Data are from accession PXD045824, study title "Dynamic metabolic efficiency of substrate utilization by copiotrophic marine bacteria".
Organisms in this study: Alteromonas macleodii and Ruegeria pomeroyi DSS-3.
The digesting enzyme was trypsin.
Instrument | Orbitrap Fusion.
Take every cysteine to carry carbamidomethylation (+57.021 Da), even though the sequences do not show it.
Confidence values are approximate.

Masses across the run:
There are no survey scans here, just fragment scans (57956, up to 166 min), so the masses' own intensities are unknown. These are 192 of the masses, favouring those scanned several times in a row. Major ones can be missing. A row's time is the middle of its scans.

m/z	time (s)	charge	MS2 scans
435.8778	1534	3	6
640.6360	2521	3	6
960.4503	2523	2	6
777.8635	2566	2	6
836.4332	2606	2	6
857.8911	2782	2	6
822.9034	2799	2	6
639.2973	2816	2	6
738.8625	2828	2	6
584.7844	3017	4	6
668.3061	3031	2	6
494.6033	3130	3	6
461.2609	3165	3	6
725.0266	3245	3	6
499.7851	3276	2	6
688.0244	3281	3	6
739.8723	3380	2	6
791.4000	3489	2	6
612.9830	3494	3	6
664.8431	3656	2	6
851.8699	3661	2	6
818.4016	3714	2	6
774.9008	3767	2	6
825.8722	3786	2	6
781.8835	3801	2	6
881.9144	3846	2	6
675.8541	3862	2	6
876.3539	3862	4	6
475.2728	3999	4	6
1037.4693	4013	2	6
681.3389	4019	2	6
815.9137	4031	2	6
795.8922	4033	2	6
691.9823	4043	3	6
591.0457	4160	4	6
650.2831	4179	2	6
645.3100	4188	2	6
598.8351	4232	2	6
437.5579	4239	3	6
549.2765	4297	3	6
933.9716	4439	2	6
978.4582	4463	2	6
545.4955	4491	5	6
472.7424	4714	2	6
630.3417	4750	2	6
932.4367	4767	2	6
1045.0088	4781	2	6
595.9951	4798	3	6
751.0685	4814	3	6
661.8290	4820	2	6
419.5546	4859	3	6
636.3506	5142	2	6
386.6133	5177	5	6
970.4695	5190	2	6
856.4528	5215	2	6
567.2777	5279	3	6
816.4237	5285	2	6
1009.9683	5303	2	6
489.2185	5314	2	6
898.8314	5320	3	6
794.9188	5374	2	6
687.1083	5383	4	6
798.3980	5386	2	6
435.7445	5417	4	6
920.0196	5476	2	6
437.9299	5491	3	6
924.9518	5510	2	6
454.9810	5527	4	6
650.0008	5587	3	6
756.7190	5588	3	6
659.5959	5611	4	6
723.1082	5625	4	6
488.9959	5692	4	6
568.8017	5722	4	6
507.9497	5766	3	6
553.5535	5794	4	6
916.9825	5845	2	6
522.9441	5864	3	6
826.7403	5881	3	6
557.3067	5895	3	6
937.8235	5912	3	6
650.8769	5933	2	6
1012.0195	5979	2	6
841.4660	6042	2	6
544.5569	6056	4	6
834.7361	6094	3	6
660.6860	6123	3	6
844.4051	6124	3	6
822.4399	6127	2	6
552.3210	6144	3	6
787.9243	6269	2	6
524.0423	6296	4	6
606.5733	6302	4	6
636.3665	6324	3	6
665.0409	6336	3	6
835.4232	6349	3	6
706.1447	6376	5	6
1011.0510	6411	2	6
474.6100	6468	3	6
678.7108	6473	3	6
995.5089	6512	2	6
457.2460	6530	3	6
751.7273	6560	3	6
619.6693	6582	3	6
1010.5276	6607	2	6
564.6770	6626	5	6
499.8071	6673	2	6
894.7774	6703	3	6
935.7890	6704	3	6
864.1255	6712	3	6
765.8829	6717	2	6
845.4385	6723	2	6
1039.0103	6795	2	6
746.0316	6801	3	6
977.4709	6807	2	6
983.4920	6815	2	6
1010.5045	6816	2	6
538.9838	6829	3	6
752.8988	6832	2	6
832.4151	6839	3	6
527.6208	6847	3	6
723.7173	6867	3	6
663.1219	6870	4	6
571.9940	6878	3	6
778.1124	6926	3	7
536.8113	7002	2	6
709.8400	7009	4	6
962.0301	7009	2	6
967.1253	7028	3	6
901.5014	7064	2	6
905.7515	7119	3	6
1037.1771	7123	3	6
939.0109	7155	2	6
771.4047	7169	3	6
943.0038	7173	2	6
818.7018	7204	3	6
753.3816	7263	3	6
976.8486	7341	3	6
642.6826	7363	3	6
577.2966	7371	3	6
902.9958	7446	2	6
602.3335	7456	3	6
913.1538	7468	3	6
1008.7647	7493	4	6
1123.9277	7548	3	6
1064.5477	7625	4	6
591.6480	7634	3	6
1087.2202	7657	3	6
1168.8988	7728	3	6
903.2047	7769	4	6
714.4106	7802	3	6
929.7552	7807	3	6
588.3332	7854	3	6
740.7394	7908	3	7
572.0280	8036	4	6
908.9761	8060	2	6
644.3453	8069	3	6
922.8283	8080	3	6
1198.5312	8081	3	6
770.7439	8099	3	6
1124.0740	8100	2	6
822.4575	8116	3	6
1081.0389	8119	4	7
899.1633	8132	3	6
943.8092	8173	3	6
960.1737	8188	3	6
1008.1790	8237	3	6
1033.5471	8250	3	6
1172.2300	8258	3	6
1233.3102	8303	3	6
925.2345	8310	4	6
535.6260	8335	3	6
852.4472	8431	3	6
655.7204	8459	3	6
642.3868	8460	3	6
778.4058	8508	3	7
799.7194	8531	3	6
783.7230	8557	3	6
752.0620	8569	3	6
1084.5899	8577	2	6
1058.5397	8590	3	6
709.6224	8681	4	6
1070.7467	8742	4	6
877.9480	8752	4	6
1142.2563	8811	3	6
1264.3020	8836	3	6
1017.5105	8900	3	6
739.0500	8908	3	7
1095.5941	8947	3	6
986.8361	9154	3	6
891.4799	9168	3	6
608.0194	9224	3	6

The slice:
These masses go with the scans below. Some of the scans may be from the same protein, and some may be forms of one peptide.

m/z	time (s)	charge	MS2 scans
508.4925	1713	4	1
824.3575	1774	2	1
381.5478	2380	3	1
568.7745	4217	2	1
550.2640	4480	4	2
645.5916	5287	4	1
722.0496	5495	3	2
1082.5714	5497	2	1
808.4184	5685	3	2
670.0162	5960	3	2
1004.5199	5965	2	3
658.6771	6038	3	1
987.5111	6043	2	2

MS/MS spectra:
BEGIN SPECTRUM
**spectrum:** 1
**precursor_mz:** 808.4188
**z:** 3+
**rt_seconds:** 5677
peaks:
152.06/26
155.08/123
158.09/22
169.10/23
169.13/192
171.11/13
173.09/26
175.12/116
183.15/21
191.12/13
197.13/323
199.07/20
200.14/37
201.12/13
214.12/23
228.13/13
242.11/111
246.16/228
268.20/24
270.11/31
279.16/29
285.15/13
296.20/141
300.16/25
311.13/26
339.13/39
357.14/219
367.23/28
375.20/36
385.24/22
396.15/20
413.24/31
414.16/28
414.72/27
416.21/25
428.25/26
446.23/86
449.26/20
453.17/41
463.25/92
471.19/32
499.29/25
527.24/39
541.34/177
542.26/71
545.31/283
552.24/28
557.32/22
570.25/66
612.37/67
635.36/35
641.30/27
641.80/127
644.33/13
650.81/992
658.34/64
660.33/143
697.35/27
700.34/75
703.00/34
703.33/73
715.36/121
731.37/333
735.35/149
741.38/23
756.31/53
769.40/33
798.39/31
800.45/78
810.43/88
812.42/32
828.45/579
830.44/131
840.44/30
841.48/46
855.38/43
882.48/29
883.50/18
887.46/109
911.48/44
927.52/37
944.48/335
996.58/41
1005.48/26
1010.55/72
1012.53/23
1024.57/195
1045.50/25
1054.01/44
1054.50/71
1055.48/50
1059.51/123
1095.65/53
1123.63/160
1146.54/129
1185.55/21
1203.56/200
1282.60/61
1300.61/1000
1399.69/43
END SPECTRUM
Fragment assignments:
ion	m/z
y1 +R	175.12
y2 +A	246.16
y3 +E	375.20
y4 +A	446.23
y5 +V	545.31
y6 +D	660.33
y7 +A	731.37
y8 +V	830.44
y9 +G	887.46
y10 +G	944.48
y11 +D	1059.51
y12 +S	1146.54
y13 +G	1203.56
y14 +P	1300.61
y14(2+)	650.81
y15 +V	1399.69
y15(2+)	700.34
b4	416.21
b6 +EL	658.34
b7 +G	715.36
b8 +I	828.45
b8(2+)	414.72
b9(2+) +P	463.25
b10 +V	1024.57
b11 +V	1123.63
y1-NH3	158.09
y8-H2O	812.42
y13-H2O	1185.55
y14-H2O	1282.60
y14-H2O(2+)	641.80
b2-H2O	199.07
b3-H2O	270.11
b5-H2O	527.24
b7-H2O	697.35
b8-H2O	810.43
a8	800.45
a11	1095.65
internal PG	155.08
internal PV-CO	169.13
internal LG	171.11
internal TA	173.09
internal PV	197.13
internal AK	200.14
internal GGV	214.12
internal GVA	228.13
internal PGS	242.11
internal GGVA	285.15
internal PVV	296.20
internal ELG	300.16
internal PGSD	357.14
internal GIPV	367.23
internal ELGI	413.24
internal PGSDG	414.16
internal KELG	428.25
internal PGSDGG	471.19
Top hit: DTAKELGIPVVPGSDGGVADVAEAR (99%)
Source protein: Biotin carboxylase (accC, Q5LUP3)

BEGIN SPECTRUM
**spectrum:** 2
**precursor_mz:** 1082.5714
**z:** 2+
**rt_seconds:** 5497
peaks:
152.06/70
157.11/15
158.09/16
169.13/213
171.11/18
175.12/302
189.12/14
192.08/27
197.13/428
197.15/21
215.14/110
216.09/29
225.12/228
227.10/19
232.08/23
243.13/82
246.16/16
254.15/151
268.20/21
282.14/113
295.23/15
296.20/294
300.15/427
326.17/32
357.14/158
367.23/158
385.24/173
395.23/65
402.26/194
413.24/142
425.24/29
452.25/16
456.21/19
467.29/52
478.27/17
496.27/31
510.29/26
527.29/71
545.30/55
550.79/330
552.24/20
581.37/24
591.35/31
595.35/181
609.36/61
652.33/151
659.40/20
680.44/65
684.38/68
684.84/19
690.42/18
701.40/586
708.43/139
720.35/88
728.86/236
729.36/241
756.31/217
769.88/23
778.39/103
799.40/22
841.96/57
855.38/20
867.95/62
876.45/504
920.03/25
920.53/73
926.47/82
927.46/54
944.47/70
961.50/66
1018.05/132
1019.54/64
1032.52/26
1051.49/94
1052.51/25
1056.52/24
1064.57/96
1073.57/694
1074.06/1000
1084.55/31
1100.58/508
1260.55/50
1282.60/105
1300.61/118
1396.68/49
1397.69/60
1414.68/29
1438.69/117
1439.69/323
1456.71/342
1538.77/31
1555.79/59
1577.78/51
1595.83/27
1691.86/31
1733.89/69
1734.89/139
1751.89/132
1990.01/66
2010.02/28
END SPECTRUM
Fragment assignments:
ion	m/z
y1 +R	175.12
y3 +AR	402.26
y6 +VAE	701.40
y11	1100.58
y11(2+)	550.79
y15	1456.71
y15(2+)	728.86
y16 +V	1555.79
y16(2+)	778.39
y18 +PV	1751.89
y18(2+)	876.45
y20(2+) +GI	961.50
y21(2+) +L	1018.05
b2 +EL	243.13
b3 +G	300.15
b4 +I	413.24
b5 +P	510.29
b6 +V	609.36
b7 +V	708.43
b11	1064.57
b21	1990.01
y1-H2O	157.11
y1-NH3	158.09
y6-NH3	684.38
y7-NH3	799.40
y15-H2O	1438.69
y15-NH3	1439.69
y15-NH3(2+)	720.35
y16-NH3	1538.77
y16-NH3(2+)	769.88
y18-H2O	1733.89
y18-NH3	1734.89
y18-NH3(2+)	867.95
b2-H2O	225.12
b3-H2O	282.14
b4-H2O	395.23
b6-H2O	591.35
b7-H2O	690.42
a2	215.14
a4	385.24
a6	581.37
a7	680.44
precursor-H2O(2+)	1073.57
precursor-NH3(2+)	1074.06
internal PV-CO	169.13
internal LG	171.11
internal PV	197.13
internal VPG	254.15
internal PVV	296.20
internal PGSD	357.14
internal GIPV	367.23
y15(2+) iso1	729.36
Top hit: ELGIPVVPGSDGGVADVAEARR (95%) / ELGIPVVPGSDGVGADVAEARR (5%)
Two adjacent residues could be the other way round.
Source protein: Biotin carboxylase (accC, Q5LUP3)

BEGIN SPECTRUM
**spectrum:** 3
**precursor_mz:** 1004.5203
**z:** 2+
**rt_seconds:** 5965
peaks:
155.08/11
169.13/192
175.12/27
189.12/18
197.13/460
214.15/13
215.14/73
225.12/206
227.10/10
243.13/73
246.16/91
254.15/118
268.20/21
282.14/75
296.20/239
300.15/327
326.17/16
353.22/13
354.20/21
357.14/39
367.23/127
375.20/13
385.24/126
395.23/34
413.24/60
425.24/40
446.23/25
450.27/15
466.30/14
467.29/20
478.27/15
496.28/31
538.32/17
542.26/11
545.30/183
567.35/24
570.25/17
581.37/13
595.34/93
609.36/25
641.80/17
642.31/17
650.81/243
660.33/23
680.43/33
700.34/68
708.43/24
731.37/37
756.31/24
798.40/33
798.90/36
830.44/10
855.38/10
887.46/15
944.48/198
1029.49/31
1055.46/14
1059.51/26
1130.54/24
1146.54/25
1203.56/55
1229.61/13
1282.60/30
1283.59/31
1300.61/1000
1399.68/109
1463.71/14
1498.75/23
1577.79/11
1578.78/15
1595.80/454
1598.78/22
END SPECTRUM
Against scan 2, the neutral mass is about 156.10 Da lighter. Recurring here: scan 2's b2, b3, b4, b6, b7 and y1. Moved by the same mass, divided by the ion's charge: that scan's y3 to 246.16 (y2 here), y6 to 545.30 (y5 here), y11 to 944.48 (y10 here), y15 to 1300.61 (y14 here), y15(2+) to 650.81 (y14(2+) here).
Fragment assignments:
ion	m/z
y1 +R	175.12
y2 +A	246.16
y3 +E	375.20
y4 +A	446.23
y5 +V	545.30
y6 +D	660.33
y7 +A	731.37
y8 +V	830.44
y9 +G	887.46
y10 +G	944.48
y11 +D	1059.51
y12 +S	1146.54
y13 +G	1203.56
y14 +P	1300.61
y14(2+)	650.81
y15 +V	1399.68
y15(2+)	700.34
y16 +V	1498.75
y17 +P	1595.80
y17(2+)	798.40
b2 +EL	243.13
b3 +G	300.15
b4 +I	413.24
b6 +PV	609.36
b7 +V	708.43
y14-H2O	1282.60
y14-NH3	1283.59
y14-H2O(2+)	641.80
y17-H2O	1577.79
y17-NH3	1578.78
b2-H2O	225.12
b3-H2O	282.14
b4-H2O	395.23
a2	215.14
a4	385.24
a6	581.37
a7	680.43
internal PG	155.08
internal PV-CO	169.13
internal PV	197.13
internal VPG	254.15
internal PVV	296.20
internal VVPG	353.22
internal PGSD	357.14
internal GIPV	367.23
internal PVVPG	450.27
y14-H2O(2+) iso1	642.31
y17(2+) iso1	798.90
Top hit: ELGIPVVPGSDGGVADVAEAR (99%)
Source protein: Biotin carboxylase (accC, Q5LUP3)
Probable second peptide in the scan: IGGDGFSFVTPEVSGAENAR [z=2] - y10 1029.49, y11 1130.54, y12 1229.61, y14 1463.71

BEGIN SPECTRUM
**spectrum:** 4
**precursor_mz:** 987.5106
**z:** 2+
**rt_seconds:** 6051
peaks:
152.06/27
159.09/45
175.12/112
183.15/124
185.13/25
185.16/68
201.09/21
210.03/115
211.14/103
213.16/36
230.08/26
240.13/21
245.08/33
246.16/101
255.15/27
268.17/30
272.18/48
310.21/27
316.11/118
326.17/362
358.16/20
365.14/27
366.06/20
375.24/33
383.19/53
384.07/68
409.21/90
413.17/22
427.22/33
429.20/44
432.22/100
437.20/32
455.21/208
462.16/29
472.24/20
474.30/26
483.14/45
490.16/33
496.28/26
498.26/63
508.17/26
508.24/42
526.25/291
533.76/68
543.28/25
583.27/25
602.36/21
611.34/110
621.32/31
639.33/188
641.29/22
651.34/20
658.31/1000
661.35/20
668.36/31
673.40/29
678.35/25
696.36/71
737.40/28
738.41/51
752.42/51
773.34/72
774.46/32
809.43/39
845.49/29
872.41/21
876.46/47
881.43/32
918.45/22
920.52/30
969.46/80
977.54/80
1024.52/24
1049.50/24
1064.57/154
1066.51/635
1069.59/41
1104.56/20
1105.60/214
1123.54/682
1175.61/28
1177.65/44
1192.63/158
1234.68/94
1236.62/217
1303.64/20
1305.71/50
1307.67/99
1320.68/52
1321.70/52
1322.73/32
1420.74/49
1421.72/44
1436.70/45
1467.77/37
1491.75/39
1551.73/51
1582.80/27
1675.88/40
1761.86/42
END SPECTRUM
Fragment assignments:
ion	m/z
y1 +R	175.12
y2 +A	246.16
y4 +GE	432.22
y6 +PE	658.31
y7 +D	773.34
y8 +V	872.41
y9 +P	969.46
y10 +P	1066.51
y10(2+)	533.76
y11 +G	1123.54
y12 +L	1236.62
y13 +A	1307.67
y14 +E	1436.70
y15 +D	1551.73
y17 +PL	1761.86
y17(2+)	881.43
b2 +LV	213.16
b3 +P	310.21
b7	738.41
y6-NH3	641.29
y10-NH3	1049.50
a2	185.16
internal PL-CO	183.15
internal AL	185.13
internal EA	201.09
internal PL	211.14
internal DE	245.08
internal LGP	268.17
internal DEA	316.11
internal PLD	326.17
internal LDE	358.16
internal PPVD	409.21
internal PEGE	413.17
internal LDEA	429.20
internal PLDE	455.21
internal PLDEA	526.25
internal PLDEAL	639.33
Top hit: LVPLDEALGPPVDPEGEAR (99%)
Source protein: Uncharacterized protein (SPO1735, Q5LSN2)

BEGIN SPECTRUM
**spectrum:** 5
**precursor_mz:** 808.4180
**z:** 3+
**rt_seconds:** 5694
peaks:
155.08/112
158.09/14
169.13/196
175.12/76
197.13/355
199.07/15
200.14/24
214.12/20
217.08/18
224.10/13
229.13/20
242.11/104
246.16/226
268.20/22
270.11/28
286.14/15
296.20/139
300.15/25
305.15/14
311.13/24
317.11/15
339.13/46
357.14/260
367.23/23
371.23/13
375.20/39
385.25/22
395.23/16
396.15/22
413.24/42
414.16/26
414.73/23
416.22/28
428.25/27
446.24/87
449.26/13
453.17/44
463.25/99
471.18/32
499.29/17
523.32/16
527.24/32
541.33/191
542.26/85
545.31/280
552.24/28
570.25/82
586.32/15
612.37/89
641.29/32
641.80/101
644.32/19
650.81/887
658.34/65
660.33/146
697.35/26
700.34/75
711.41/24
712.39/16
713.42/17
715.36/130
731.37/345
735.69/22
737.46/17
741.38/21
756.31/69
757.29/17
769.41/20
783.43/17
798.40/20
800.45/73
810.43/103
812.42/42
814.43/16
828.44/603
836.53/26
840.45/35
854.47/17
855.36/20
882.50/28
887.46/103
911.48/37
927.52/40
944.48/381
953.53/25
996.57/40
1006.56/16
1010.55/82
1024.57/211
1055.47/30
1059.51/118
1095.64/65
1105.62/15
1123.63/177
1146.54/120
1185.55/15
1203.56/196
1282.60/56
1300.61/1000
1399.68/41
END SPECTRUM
Same precursor as scan 1 and at about the same time. Shared peaks include scan 1's y10, y11, y12, y13, y14, y14(2+), y15 and y15(2+).
Fragment assignments:
ion	m/z
y1 +R	175.12
y2 +A	246.16
y3 +E	375.20
y4 +A	446.24
y5 +V	545.31
y6 +D	660.33
y7 +A	731.37
y9 +GV	887.46
y10 +G	944.48
y11 +D	1059.51
y12 +S	1146.54
y13 +G	1203.56
y14 +P	1300.61
y14(2+)	650.81
y15 +V	1399.68
y15(2+)	700.34
y17(2+) +PV	798.40
b2 +DT	217.08
b4 +AK	416.22
b6 +EL	658.34
b7 +G	715.36
b8 +I	828.44
b8(2+)	414.73
b9(2+) +P	463.25
b10 +V	1024.57
b11 +V	1123.63
y1-NH3	158.09
y2-NH3	229.13
y8-H2O	812.42
y13-H2O	1185.55
y14-H2O	1282.60
y14-H2O(2+)	641.80
b2-H2O	199.07
b3-H2O	270.11
b5-H2O	527.24
b7-H2O	697.35
b8-H2O	810.43
b10-H2O	1006.56
b11-H2O	1105.62
a8	800.45
a10	996.57
a11	1095.64
internal PG	155.08
internal PV-CO	169.13
internal PV	197.13
internal AK	200.14
internal GGV	214.12
internal PGS-H2O	224.10
internal PGS	242.11
internal VAD	286.14
internal PVV	296.20
internal ELG	300.15
internal GSDG	317.11
internal PGSD	357.14
internal GIPV	367.23
internal KEL	371.23
internal ELGI	413.24
internal PGSDG	414.16
internal KELG	428.25
internal PGSDGG	471.18
Top hit: DTAKELGIPVVPGSDGGVADVAEAR (99%)
Source protein: Biotin carboxylase (accC, Q5LUP3)

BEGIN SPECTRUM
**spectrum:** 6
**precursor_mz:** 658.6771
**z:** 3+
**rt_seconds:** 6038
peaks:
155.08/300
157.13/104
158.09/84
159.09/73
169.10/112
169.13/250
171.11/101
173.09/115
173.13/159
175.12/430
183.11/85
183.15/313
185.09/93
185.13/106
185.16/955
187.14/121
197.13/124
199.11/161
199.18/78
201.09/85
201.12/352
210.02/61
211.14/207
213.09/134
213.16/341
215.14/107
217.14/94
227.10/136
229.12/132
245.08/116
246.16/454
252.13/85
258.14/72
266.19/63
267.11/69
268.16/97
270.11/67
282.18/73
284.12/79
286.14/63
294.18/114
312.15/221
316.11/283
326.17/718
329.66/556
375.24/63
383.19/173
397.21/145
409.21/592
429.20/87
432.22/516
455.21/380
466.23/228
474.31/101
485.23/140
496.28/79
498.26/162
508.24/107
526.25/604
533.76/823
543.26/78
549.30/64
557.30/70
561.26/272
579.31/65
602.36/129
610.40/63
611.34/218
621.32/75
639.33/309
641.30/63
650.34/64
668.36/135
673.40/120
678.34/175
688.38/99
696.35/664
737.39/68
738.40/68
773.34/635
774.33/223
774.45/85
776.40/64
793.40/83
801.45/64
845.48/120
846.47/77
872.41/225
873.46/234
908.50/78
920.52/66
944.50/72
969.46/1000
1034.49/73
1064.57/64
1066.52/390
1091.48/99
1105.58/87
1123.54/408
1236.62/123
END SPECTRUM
Same neutral mass as scan 4, at another charge and at about the same time. The peaks in common include that scan's y4, y7, y8, y9, y10, y10(2+), y11 and y12.
Fragment assignments:
ion	m/z
y1 +R	175.12
y2 +A	246.16
y4 +GE	432.22
y5 +E	561.26
y6(2+) +P	329.66
y7 +D	773.34
y8 +V	872.41
y9 +P	969.46
y9(2+)	485.23
y10 +P	1066.52
y10(2+)	533.76
y11 +G	1123.54
y12 +L	1236.62
b2 +LV	213.16
b7	738.40
b9 +LG	908.50
y1-NH3	158.09
y5-H2O	543.26
a2	185.16
internal GPP	252.13
internal LGP	268.16
internal PEG	284.12
internal PPV	294.18
internal PVD	312.15
internal DEA	316.11
internal PLD	326.17
internal PPVD	409.21
internal LDEA	429.20
internal PLDE	455.21
internal PLDEA	526.25
internal PLDEAL	639.33
Top hit: LVPLDEALGPPVDPEGEAR (99%)
Source protein: Uncharacterized protein (SPO1735, Q5LSN2)

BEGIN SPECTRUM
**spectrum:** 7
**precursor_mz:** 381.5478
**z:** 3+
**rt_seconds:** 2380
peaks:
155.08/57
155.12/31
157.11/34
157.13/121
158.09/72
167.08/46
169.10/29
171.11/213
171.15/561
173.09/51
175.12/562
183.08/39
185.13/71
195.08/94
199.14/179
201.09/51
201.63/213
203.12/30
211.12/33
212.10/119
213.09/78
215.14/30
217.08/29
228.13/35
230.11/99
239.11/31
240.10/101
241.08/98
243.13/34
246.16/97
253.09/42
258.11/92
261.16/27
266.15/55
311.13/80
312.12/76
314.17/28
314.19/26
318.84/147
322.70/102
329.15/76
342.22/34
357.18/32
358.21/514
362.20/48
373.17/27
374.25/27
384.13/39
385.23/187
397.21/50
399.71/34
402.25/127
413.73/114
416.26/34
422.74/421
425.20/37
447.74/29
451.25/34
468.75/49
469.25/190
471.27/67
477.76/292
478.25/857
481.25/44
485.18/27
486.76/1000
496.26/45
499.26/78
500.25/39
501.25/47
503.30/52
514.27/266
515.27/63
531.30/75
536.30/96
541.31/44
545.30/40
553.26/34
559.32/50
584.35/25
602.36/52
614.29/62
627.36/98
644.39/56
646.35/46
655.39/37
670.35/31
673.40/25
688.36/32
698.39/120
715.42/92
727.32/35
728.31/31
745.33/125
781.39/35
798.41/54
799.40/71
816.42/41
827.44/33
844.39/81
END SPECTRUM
Fragment assignments:
ion	m/z
y1 +R	175.12
y3 +AR	402.25
y3(2+)	201.63
y4 +E	531.30
y4(2+)	266.15
y5 +L	644.39
y5(2+)	322.70
y6 +A	715.42
y6(2+)	358.21
y7(2+) +E	422.74
y8(2+) +Q	486.76
y9(2+) +V	536.30
b2 +AV	171.11
y1-H2O	157.11
y1-NH3	158.09
y3-NH3	385.23
y4-NH3	514.27
y5-NH3	627.36
y6-NH3	698.39
y7-NH3	827.44
y7-H2O(2+)	413.73
y8-H2O(2+)	477.76
y8-NH3(2+)	478.25
internal AL-CO	157.13
internal EA-CO	173.09
internal EA-H2O	183.08
internal AL	185.13
internal EA	201.09
internal VQ	228.13
internal QE-CO	230.11
internal QE-H2O	240.10
internal QE	258.11
internal QEA-H2O	311.13
internal QEA	329.15
internal EAR	357.18
Top hit: AVQEALEARR (99%)
Source protein: Uncharacterized protein (SPO1735, Q5LSN2)
Probable second peptide in the scan: VVVVMDHTNK [z=3] - b2 199.14, y2 261.16, y3 362.20, y4 499.26, y5 614.29, y6 745.33

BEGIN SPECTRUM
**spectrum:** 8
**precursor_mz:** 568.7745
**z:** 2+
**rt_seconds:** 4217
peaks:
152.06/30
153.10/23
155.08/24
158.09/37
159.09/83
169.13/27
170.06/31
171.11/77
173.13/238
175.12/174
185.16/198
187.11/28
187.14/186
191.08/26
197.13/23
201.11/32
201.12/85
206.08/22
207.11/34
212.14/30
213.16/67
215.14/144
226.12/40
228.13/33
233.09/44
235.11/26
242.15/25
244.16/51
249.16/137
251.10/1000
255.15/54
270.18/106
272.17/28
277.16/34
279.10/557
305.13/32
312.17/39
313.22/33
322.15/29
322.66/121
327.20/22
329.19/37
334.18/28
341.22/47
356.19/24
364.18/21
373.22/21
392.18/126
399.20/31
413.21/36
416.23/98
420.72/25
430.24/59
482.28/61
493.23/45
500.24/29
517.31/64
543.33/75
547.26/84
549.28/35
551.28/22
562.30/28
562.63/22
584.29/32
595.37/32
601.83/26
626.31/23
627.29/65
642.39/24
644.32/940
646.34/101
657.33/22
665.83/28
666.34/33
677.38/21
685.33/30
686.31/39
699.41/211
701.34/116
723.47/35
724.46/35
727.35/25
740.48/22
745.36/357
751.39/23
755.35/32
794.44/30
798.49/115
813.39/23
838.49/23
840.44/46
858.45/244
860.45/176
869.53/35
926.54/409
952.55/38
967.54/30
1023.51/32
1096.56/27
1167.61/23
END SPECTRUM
Fragment assignments:
ion	m/z
y1 +R	175.12
y3 +GP	329.19
y4 +S	416.23
y5 +M	547.26
y6 +P	644.32
y6(2+)	322.66
y7 +T	745.36
y8 +L	858.45
b2 +DY	279.10
b3 +L	392.18
b4 +T	493.23
y1-NH3	158.09
y2-NH3	255.15
y3-NH3	312.17
y4-NH3	399.20
y6-H2O	626.31
y6-NH3	627.29
y7-H2O	727.35
y8-H2O	840.44
y8-H2O(2+)	420.72
a2	251.10
a3	364.18
internal GP	155.08
internal LT-CO	187.14
internal LT-H2O	197.13
internal LT	215.14
internal YL-CO	249.16
internal YL	277.16
Top hit: DYLTPMSGPR (99%)
Source protein: SH3b domain-containing protein (SPO2073, Q5LRQ2)
Probable second peptide in the scan: TVAVYAEEDKLGLHR [z=3] - b2 201.12, y4 482.28, y5 595.37, y7 838.49, y10 1167.61

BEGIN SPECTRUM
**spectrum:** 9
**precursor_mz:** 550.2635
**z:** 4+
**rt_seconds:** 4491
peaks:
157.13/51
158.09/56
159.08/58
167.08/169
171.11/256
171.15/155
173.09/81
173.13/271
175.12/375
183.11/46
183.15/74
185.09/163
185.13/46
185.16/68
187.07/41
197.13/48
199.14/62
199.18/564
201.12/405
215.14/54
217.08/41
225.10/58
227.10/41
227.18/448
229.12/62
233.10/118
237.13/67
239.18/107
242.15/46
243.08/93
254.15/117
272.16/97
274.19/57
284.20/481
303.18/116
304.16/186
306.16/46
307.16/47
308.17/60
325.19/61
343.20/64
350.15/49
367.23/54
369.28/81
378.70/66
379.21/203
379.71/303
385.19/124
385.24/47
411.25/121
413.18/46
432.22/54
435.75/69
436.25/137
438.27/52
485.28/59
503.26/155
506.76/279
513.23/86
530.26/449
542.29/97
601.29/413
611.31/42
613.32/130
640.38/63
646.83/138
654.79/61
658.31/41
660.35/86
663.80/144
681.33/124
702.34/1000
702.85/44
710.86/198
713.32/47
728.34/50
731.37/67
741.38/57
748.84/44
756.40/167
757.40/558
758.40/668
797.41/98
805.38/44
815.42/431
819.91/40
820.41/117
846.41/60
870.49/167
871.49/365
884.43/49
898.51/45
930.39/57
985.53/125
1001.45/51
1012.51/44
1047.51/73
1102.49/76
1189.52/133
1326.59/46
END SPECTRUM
Fragment assignments:
ion	m/z
y1 +R	175.12
y2 +V	274.19
y3 +H	411.25
y4 +M	542.29
y5 +A	613.32
y5(2+)	307.16
y6 +D	728.34
y9 +ADS	1001.45
y10 +T	1102.49
y11 +S	1189.52
y12 +H	1326.59
y12(2+)	663.80
y14(2+) +AV	748.84
y17(2+) +ATV	884.43
b7	702.34
y1-NH3	158.09
y12-H2O(2+)	654.79
b2-H2O	243.08
b4-H2O	413.18
a2	233.10
Top hit: EMGIATVAVHSTADSDAMHVR (99%)
Source protein: Biotin carboxylase (accC, Q5LUP3)
Probable second peptide in the scan: LGLLTAPEER [z=2] - b2 171.11, b3 284.20, y2 304.16, y4 530.26, y5 601.29, y7 815.42, y9 985.53

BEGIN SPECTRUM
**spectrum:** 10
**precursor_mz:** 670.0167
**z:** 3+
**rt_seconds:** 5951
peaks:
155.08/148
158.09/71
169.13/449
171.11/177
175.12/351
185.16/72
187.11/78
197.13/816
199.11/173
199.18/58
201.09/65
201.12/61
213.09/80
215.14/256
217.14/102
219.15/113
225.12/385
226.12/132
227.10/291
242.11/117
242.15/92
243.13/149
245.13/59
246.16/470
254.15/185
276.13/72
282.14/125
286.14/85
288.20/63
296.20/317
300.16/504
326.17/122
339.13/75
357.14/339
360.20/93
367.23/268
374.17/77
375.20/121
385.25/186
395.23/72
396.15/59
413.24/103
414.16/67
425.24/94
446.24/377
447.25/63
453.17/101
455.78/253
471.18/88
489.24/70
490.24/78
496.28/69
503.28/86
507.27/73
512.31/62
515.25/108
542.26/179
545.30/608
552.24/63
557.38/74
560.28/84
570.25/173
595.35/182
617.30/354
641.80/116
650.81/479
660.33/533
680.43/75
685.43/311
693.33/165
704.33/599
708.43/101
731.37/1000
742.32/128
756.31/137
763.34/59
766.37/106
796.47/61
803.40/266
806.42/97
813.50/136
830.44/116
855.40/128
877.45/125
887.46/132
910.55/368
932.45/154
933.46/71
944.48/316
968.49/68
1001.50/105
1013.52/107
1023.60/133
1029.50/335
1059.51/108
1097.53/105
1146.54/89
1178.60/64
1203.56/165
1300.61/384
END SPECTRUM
The same neutral mass as scan 3, in a different charge state and at about the same time. Recurring here: that scan's y8, y9, y10, y11, y12, y13, y14 and y14(2+).
Fragment assignments:
ion	m/z
y1 +R	175.12
y2 +A	246.16
y3 +E	375.20
y4 +A	446.24
y5 +V	545.30
y6 +D	660.33
y7 +A	731.37
y8 +V	830.44
y9 +G	887.46
y10 +G	944.48
y11 +D	1059.51
y12 +S	1146.54
y13 +G	1203.56
y14 +P	1300.61
y14(2+)	650.81
b2 +EL	243.13
b3 +G	300.16
b4 +I	413.24
b7 +PVV	708.43
b13	1178.60
y1-NH3	158.09
y14-H2O(2+)	641.80
b2-H2O	225.12
b3-H2O	282.14
b4-H2O	395.23
a2	215.14
a4	385.25
a7	680.43
internal PGS	242.11
internal VPG	254.15
internal VAD	286.14
internal PVV	296.20
internal PGSD	357.14
internal GIPV	367.23
internal PGSDG	414.16
internal PGSDGG	471.18
Top hit: ELGIPVVPGSDGGVADVAEAR (99%)
Source protein: Biotin carboxylase (accC, Q5LUP3)

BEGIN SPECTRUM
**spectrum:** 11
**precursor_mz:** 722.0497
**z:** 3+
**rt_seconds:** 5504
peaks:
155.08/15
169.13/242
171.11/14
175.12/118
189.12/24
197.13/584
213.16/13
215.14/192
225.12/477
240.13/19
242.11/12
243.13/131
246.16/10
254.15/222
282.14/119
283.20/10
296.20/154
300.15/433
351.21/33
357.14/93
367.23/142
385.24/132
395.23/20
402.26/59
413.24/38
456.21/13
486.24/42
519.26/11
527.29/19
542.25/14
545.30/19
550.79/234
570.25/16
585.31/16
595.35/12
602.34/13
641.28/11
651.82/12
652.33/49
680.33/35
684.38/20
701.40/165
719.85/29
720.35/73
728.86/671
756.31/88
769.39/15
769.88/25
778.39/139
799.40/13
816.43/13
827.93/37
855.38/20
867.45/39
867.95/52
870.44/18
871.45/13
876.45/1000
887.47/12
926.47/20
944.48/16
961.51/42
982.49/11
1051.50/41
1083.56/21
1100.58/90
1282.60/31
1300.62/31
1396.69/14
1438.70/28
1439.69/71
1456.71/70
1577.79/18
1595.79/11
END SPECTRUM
Same neutral mass as scan 2, at another charge and at about the same time. Recurring here: that scan's y6, y11, y11(2+), y15, y15(2+), y16(2+), y18(2+) and y20(2+).
Fragment assignments:
ion	m/z
y1 +R	175.12
y3 +AR	402.26
y5 +AE	602.34
y6 +V	701.40
y6(2+)	351.21
y7 +D	816.43
y8 +A	887.47
y11 +GGV	1100.58
y11(2+)	550.79
y13(2+) +SD	651.82
y14(2+) +G	680.33
y15 +P	1456.71
y15(2+)	728.86
y16(2+) +V	778.39
y17(2+) +V	827.93
y18(2+) +P	876.45
y20(2+) +GI	961.51
b2 +EL	243.13
b3 +G	300.15
b4 +I	413.24
y5-NH3	585.31
y6-NH3	684.38
y7-NH3	799.40
y8-NH3	870.44
y11-NH3	1083.56
y15-H2O	1438.70
y15-NH3	1439.69
y15-H2O(2+)	719.85
y15-NH3(2+)	720.35
y16-H2O(2+)	769.39
y16-NH3(2+)	769.88
y18-H2O(2+)	867.45
y18-NH3(2+)	867.95
b2-H2O	225.12
b3-H2O	282.14
b4-H2O	395.23
a2	215.14
a4	385.24
internal PG	155.08
internal PV-CO	169.13
internal LG	171.11
internal PV	197.13
internal PGS	242.11
internal VPG	254.15
internal PVV	296.20
internal PGSD	357.14
internal GIPV	367.23
Top hit: ELGIPVVPGSDGGVADVAEARR (99%)
Source protein: Biotin carboxylase (accC, Q5LUP3)

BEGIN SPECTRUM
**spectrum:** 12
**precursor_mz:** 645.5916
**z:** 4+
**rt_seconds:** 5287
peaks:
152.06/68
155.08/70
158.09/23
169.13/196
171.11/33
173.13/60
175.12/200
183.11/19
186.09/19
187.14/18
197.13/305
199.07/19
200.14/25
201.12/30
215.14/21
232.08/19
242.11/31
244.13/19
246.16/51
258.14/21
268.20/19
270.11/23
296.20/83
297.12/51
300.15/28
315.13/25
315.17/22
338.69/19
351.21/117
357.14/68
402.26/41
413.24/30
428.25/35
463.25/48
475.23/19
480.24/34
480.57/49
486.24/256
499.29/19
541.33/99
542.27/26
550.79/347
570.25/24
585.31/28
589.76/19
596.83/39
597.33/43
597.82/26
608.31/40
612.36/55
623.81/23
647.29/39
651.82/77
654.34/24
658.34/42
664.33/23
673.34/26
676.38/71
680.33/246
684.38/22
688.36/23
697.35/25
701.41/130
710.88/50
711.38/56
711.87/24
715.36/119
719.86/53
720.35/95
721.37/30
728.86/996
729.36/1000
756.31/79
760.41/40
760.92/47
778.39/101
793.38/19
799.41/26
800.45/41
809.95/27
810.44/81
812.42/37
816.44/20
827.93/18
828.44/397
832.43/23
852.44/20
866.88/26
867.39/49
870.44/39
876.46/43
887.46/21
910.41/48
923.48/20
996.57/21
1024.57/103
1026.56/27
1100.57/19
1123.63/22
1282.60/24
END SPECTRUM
Against scan 1, the neutral mass is about 156.10 Da heavier. Recurring here: that scan's b6, b7, b8, b9(2+), b10, b11 and y1. Moved by the same mass: that scan's y2 to 402.26 (y3 here), y5 to 701.41 (y6 here), y6 to 816.44 (y7 here), y7 to 887.46 (y8 here), y10 to 1100.57 (y11 here).
Fragment assignments:
ion	m/z
y1 +R	175.12
y3 +AR	402.26
y6 +VAE	701.41
y6(2+)	351.21
y7 +D	816.44
y8 +A	887.46
y11 +GGV	1100.57
y11(2+)	550.79
y12(2+) +D	608.31
y13(2+) +S	651.82
y14(2+) +G	680.33
y15(2+) +P	728.86
y15(3+)	486.24
y16(2+) +V	778.39
y17(2+) +V	827.93
y18(2+) +P	876.46
b6	658.34
b7 +G	715.36
b8 +I	828.44
b9(2+) +P	463.25
b10 +V	1024.57
b11 +V	1123.63
y1-NH3	158.09
y5-NH3	585.31
y6-NH3	684.38
y7-NH3	799.41
y8-NH3	870.44
y15-H2O(2+)	719.86
y15-NH3(2+)	720.35
b2-H2O	199.07
b3-H2O	270.11
b7-H2O	697.35
b8-H2O	810.44
a8	800.45
a10	996.57
internal PG	155.08
internal PV-CO	169.13
internal LG	171.11
internal PV	197.13
internal AK	200.14
internal PGS	242.11
internal KE	258.14
internal PVV	296.20
internal ELG	300.15
internal PGSD	357.14
internal ELGI	413.24
internal KELG	428.25
y15(2+) iso1	729.36
Top hit: DTAKELGIPVVPGSDGGVADVAEARR (99%)
Source protein: Biotin carboxylase (accC, Q5LUP3)

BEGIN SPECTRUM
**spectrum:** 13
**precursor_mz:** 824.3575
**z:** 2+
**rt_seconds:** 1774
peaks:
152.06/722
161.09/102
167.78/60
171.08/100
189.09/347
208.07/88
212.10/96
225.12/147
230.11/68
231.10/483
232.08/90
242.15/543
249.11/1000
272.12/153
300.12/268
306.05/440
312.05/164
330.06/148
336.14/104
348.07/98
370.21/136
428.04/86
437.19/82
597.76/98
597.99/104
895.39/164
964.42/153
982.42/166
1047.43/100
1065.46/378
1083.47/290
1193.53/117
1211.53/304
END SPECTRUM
Fragment assignments:
ion	m/z
y2 +TE	249.11
y3 +S	336.14
y4 +T	437.19
b2 +LQ	242.15
b3 +Q	370.21
b8	895.39
b9 +S	982.42
b10 +T	1083.47
b11 +Q	1211.53
y2-H2O	231.10
b2-NH3	225.12
b9-H2O	964.42
b10-H2O	1065.46
b11-H2O	1193.53
internal ST-CO	161.09
internal ST-H2O	171.08
internal ST	189.09
internal TQ-H2O	212.10
internal TQ	230.11
Top hit: LQQASHDDSTQTSTE (99%)
Source protein: Uncharacterized protein (SPO1735, Q5LSN2)

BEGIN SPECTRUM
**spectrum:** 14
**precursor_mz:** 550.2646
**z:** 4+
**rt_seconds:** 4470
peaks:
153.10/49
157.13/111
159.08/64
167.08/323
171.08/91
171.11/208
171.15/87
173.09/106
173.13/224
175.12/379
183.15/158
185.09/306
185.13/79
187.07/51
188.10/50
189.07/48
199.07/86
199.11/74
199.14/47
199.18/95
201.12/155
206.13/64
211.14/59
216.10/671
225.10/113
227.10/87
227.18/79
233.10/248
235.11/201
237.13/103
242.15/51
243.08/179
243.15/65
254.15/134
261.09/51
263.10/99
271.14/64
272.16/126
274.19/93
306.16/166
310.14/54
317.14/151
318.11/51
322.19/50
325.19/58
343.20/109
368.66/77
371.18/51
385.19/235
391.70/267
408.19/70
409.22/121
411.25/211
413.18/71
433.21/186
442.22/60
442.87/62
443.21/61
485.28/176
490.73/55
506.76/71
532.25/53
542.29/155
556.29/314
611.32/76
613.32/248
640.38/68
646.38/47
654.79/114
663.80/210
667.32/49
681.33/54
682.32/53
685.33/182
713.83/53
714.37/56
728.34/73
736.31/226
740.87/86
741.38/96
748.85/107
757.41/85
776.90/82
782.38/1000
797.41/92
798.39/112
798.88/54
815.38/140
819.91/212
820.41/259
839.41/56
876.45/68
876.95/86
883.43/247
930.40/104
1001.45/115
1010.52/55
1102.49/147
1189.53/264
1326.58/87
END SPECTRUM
The same precursor as scan 9 and at about the same time. The peaks in common include that scan's y5, y6, y9, y10, y11, y12, y12(2+) and y14(2+).
Fragment assignments:
ion	m/z
y1 +R	175.12
y2 +V	274.19
y3 +H	411.25
y3(2+)	206.13
y4 +M	542.29
y5 +A	613.32
y6 +D	728.34
y7 +S	815.38
y7(2+)	408.19
y8 +D	930.40
y9 +A	1001.45
y10 +T	1102.49
y11 +S	1189.53
y12 +H	1326.58
y12(2+)	663.80
y12(3+)	442.87
y14(2+) +AV	748.85
b2 +EM	261.09
b3 +G	318.11
y12-H2O(2+)	654.79
b2-H2O	243.08
b4-H2O	413.18
a2	233.10
internal GIA	242.15
internal ATV-H2O	254.15
internal ATV	272.16
internal GIAT	343.20
Top hit: EMGIATVAVHSTADSDAMHVR (99%)
Source protein: Biotin carboxylase (accC, Q5LUP3)
Probable second peptide in the scan: TNTPEFSFR [z=2] - b2 216.10, b3 317.14, y2 322.19, y3 409.22, y4 556.29, y5 685.33, y6 782.38, y7 883.43

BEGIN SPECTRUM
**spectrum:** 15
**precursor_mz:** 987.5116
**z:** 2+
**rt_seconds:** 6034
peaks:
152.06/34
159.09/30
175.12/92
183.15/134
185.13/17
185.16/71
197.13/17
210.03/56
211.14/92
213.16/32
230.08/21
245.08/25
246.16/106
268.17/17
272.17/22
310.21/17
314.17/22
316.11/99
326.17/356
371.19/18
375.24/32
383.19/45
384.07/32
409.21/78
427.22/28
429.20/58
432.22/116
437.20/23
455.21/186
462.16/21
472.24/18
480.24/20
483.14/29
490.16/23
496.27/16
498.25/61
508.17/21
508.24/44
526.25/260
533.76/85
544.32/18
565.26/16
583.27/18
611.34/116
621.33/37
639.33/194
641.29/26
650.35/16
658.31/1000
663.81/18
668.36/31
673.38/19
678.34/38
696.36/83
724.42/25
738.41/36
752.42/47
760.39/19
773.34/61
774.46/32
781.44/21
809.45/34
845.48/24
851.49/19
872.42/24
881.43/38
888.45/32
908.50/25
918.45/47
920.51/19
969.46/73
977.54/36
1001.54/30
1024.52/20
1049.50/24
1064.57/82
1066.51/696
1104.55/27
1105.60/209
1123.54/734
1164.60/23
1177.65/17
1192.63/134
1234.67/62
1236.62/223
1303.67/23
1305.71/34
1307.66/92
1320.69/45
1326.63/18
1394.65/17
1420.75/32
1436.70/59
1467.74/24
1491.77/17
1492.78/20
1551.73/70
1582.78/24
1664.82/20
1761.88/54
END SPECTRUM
Same neutral mass as scan 6, at another charge and at about the same time. The peaks in common include scan 6's y2, y4, y7, y9, y10, y10(2+), y11 and y12.
Fragment assignments:
ion	m/z
y1 +R	175.12
y2 +A	246.16
y4 +GE	432.22
y6 +PE	658.31
y7 +D	773.34
y9 +PV	969.46
y10 +P	1066.51
y10(2+)	533.76
y11 +G	1123.54
y12 +L	1236.62
y13 +A	1307.66
y14 +E	1436.70
y15 +D	1551.73
y16 +L	1664.82
y17 +P	1761.88
y17(2+)	881.43
b2 +LV	213.16
b3 +P	310.21
b7	738.41
b8 +L	851.49
b9 +G	908.50
y6-NH3	641.29
y10-NH3	1049.50
a2	185.16
internal PL-CO	183.15
internal AL	185.13
internal VP	197.13
internal PL	211.14
internal DE	245.08
internal LGP	268.17
internal EAL	314.17
internal DEA	316.11
internal PLD	326.17
internal EALG	371.19
internal PPVD	409.21
internal LDEA	429.20
internal PLDE	455.21
internal PLDEA	526.25
internal PLDEAL	639.33
Top hit: LVPLDEALGPPVDPEGEAR (99%)
Source protein: Uncharacterized protein (SPO1735, Q5LSN2)

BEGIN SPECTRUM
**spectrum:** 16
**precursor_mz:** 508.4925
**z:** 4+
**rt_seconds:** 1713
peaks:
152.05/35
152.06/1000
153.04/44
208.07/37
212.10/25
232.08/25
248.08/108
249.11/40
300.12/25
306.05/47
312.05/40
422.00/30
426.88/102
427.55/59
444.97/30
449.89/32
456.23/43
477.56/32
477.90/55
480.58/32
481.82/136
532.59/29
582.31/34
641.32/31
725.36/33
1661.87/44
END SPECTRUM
Fragment assignments:
ion	m/z
y2 +TE	249.11
b10(2+)	582.31
b11(3+) +D	426.88
b13-NH3(2+)	725.36
Top hit: ARRLQQASHDDSTQTSTE (60%)
Source protein: Uncharacterized protein (SPO1735, Q5LSN2), if the peptide is right

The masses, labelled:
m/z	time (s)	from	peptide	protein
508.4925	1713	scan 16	ARRLQQASHDDSTQTSTE (uncertain)	Uncharacterized protein (Q5LSN2), if the peptide is right
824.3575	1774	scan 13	LQQASHDDSTQTSTE	Uncharacterized protein (Q5LSN2)
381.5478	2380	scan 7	AVQEALEARR	Uncharacterized protein (Q5LSN2)
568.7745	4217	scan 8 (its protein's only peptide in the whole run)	DYLTPMSGPR	SH3b domain-containing protein (Q5LRQ2) (rests on one peptide)
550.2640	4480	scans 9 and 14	EMGIATVAVHSTADSDAMHVR	accC
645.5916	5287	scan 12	DTAKELGIPVVPGSDGGVADVAEARR	accC
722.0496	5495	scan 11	ELGIPVVPGSDGGVADVAEARR	accC
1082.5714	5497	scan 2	ELGIPVVPGSDGGVADVAEARR	accC
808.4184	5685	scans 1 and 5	DTAKELGIPVVPGSDGGVADVAEAR	accC
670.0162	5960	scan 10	ELGIPVVPGSDGGVADVAEAR	accC
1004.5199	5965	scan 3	ELGIPVVPGSDGGVADVAEAR	accC
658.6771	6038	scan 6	LVPLDEALGPPVDPEGEAR	Uncharacterized protein (Q5LSN2)
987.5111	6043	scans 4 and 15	LVPLDEALGPPVDPEGEAR	Uncharacterized protein (Q5LSN2)

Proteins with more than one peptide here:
- Scans 1, 2, 3, 5, 9, 10, 11, 12 and 14: 5 peptides of Biotin carboxylase (accC, Q5LUP3). These scans cover residues 23-43 and 121-146 of its 449 residues.
- Scans 4, 6, 7, 13 and 15: 3 peptides of Uncharacterized protein (SPO1735, Q5LSN2). These scans cover residues 59-87 and 97-111 of its 111 residues. Scan 16 may belong here too.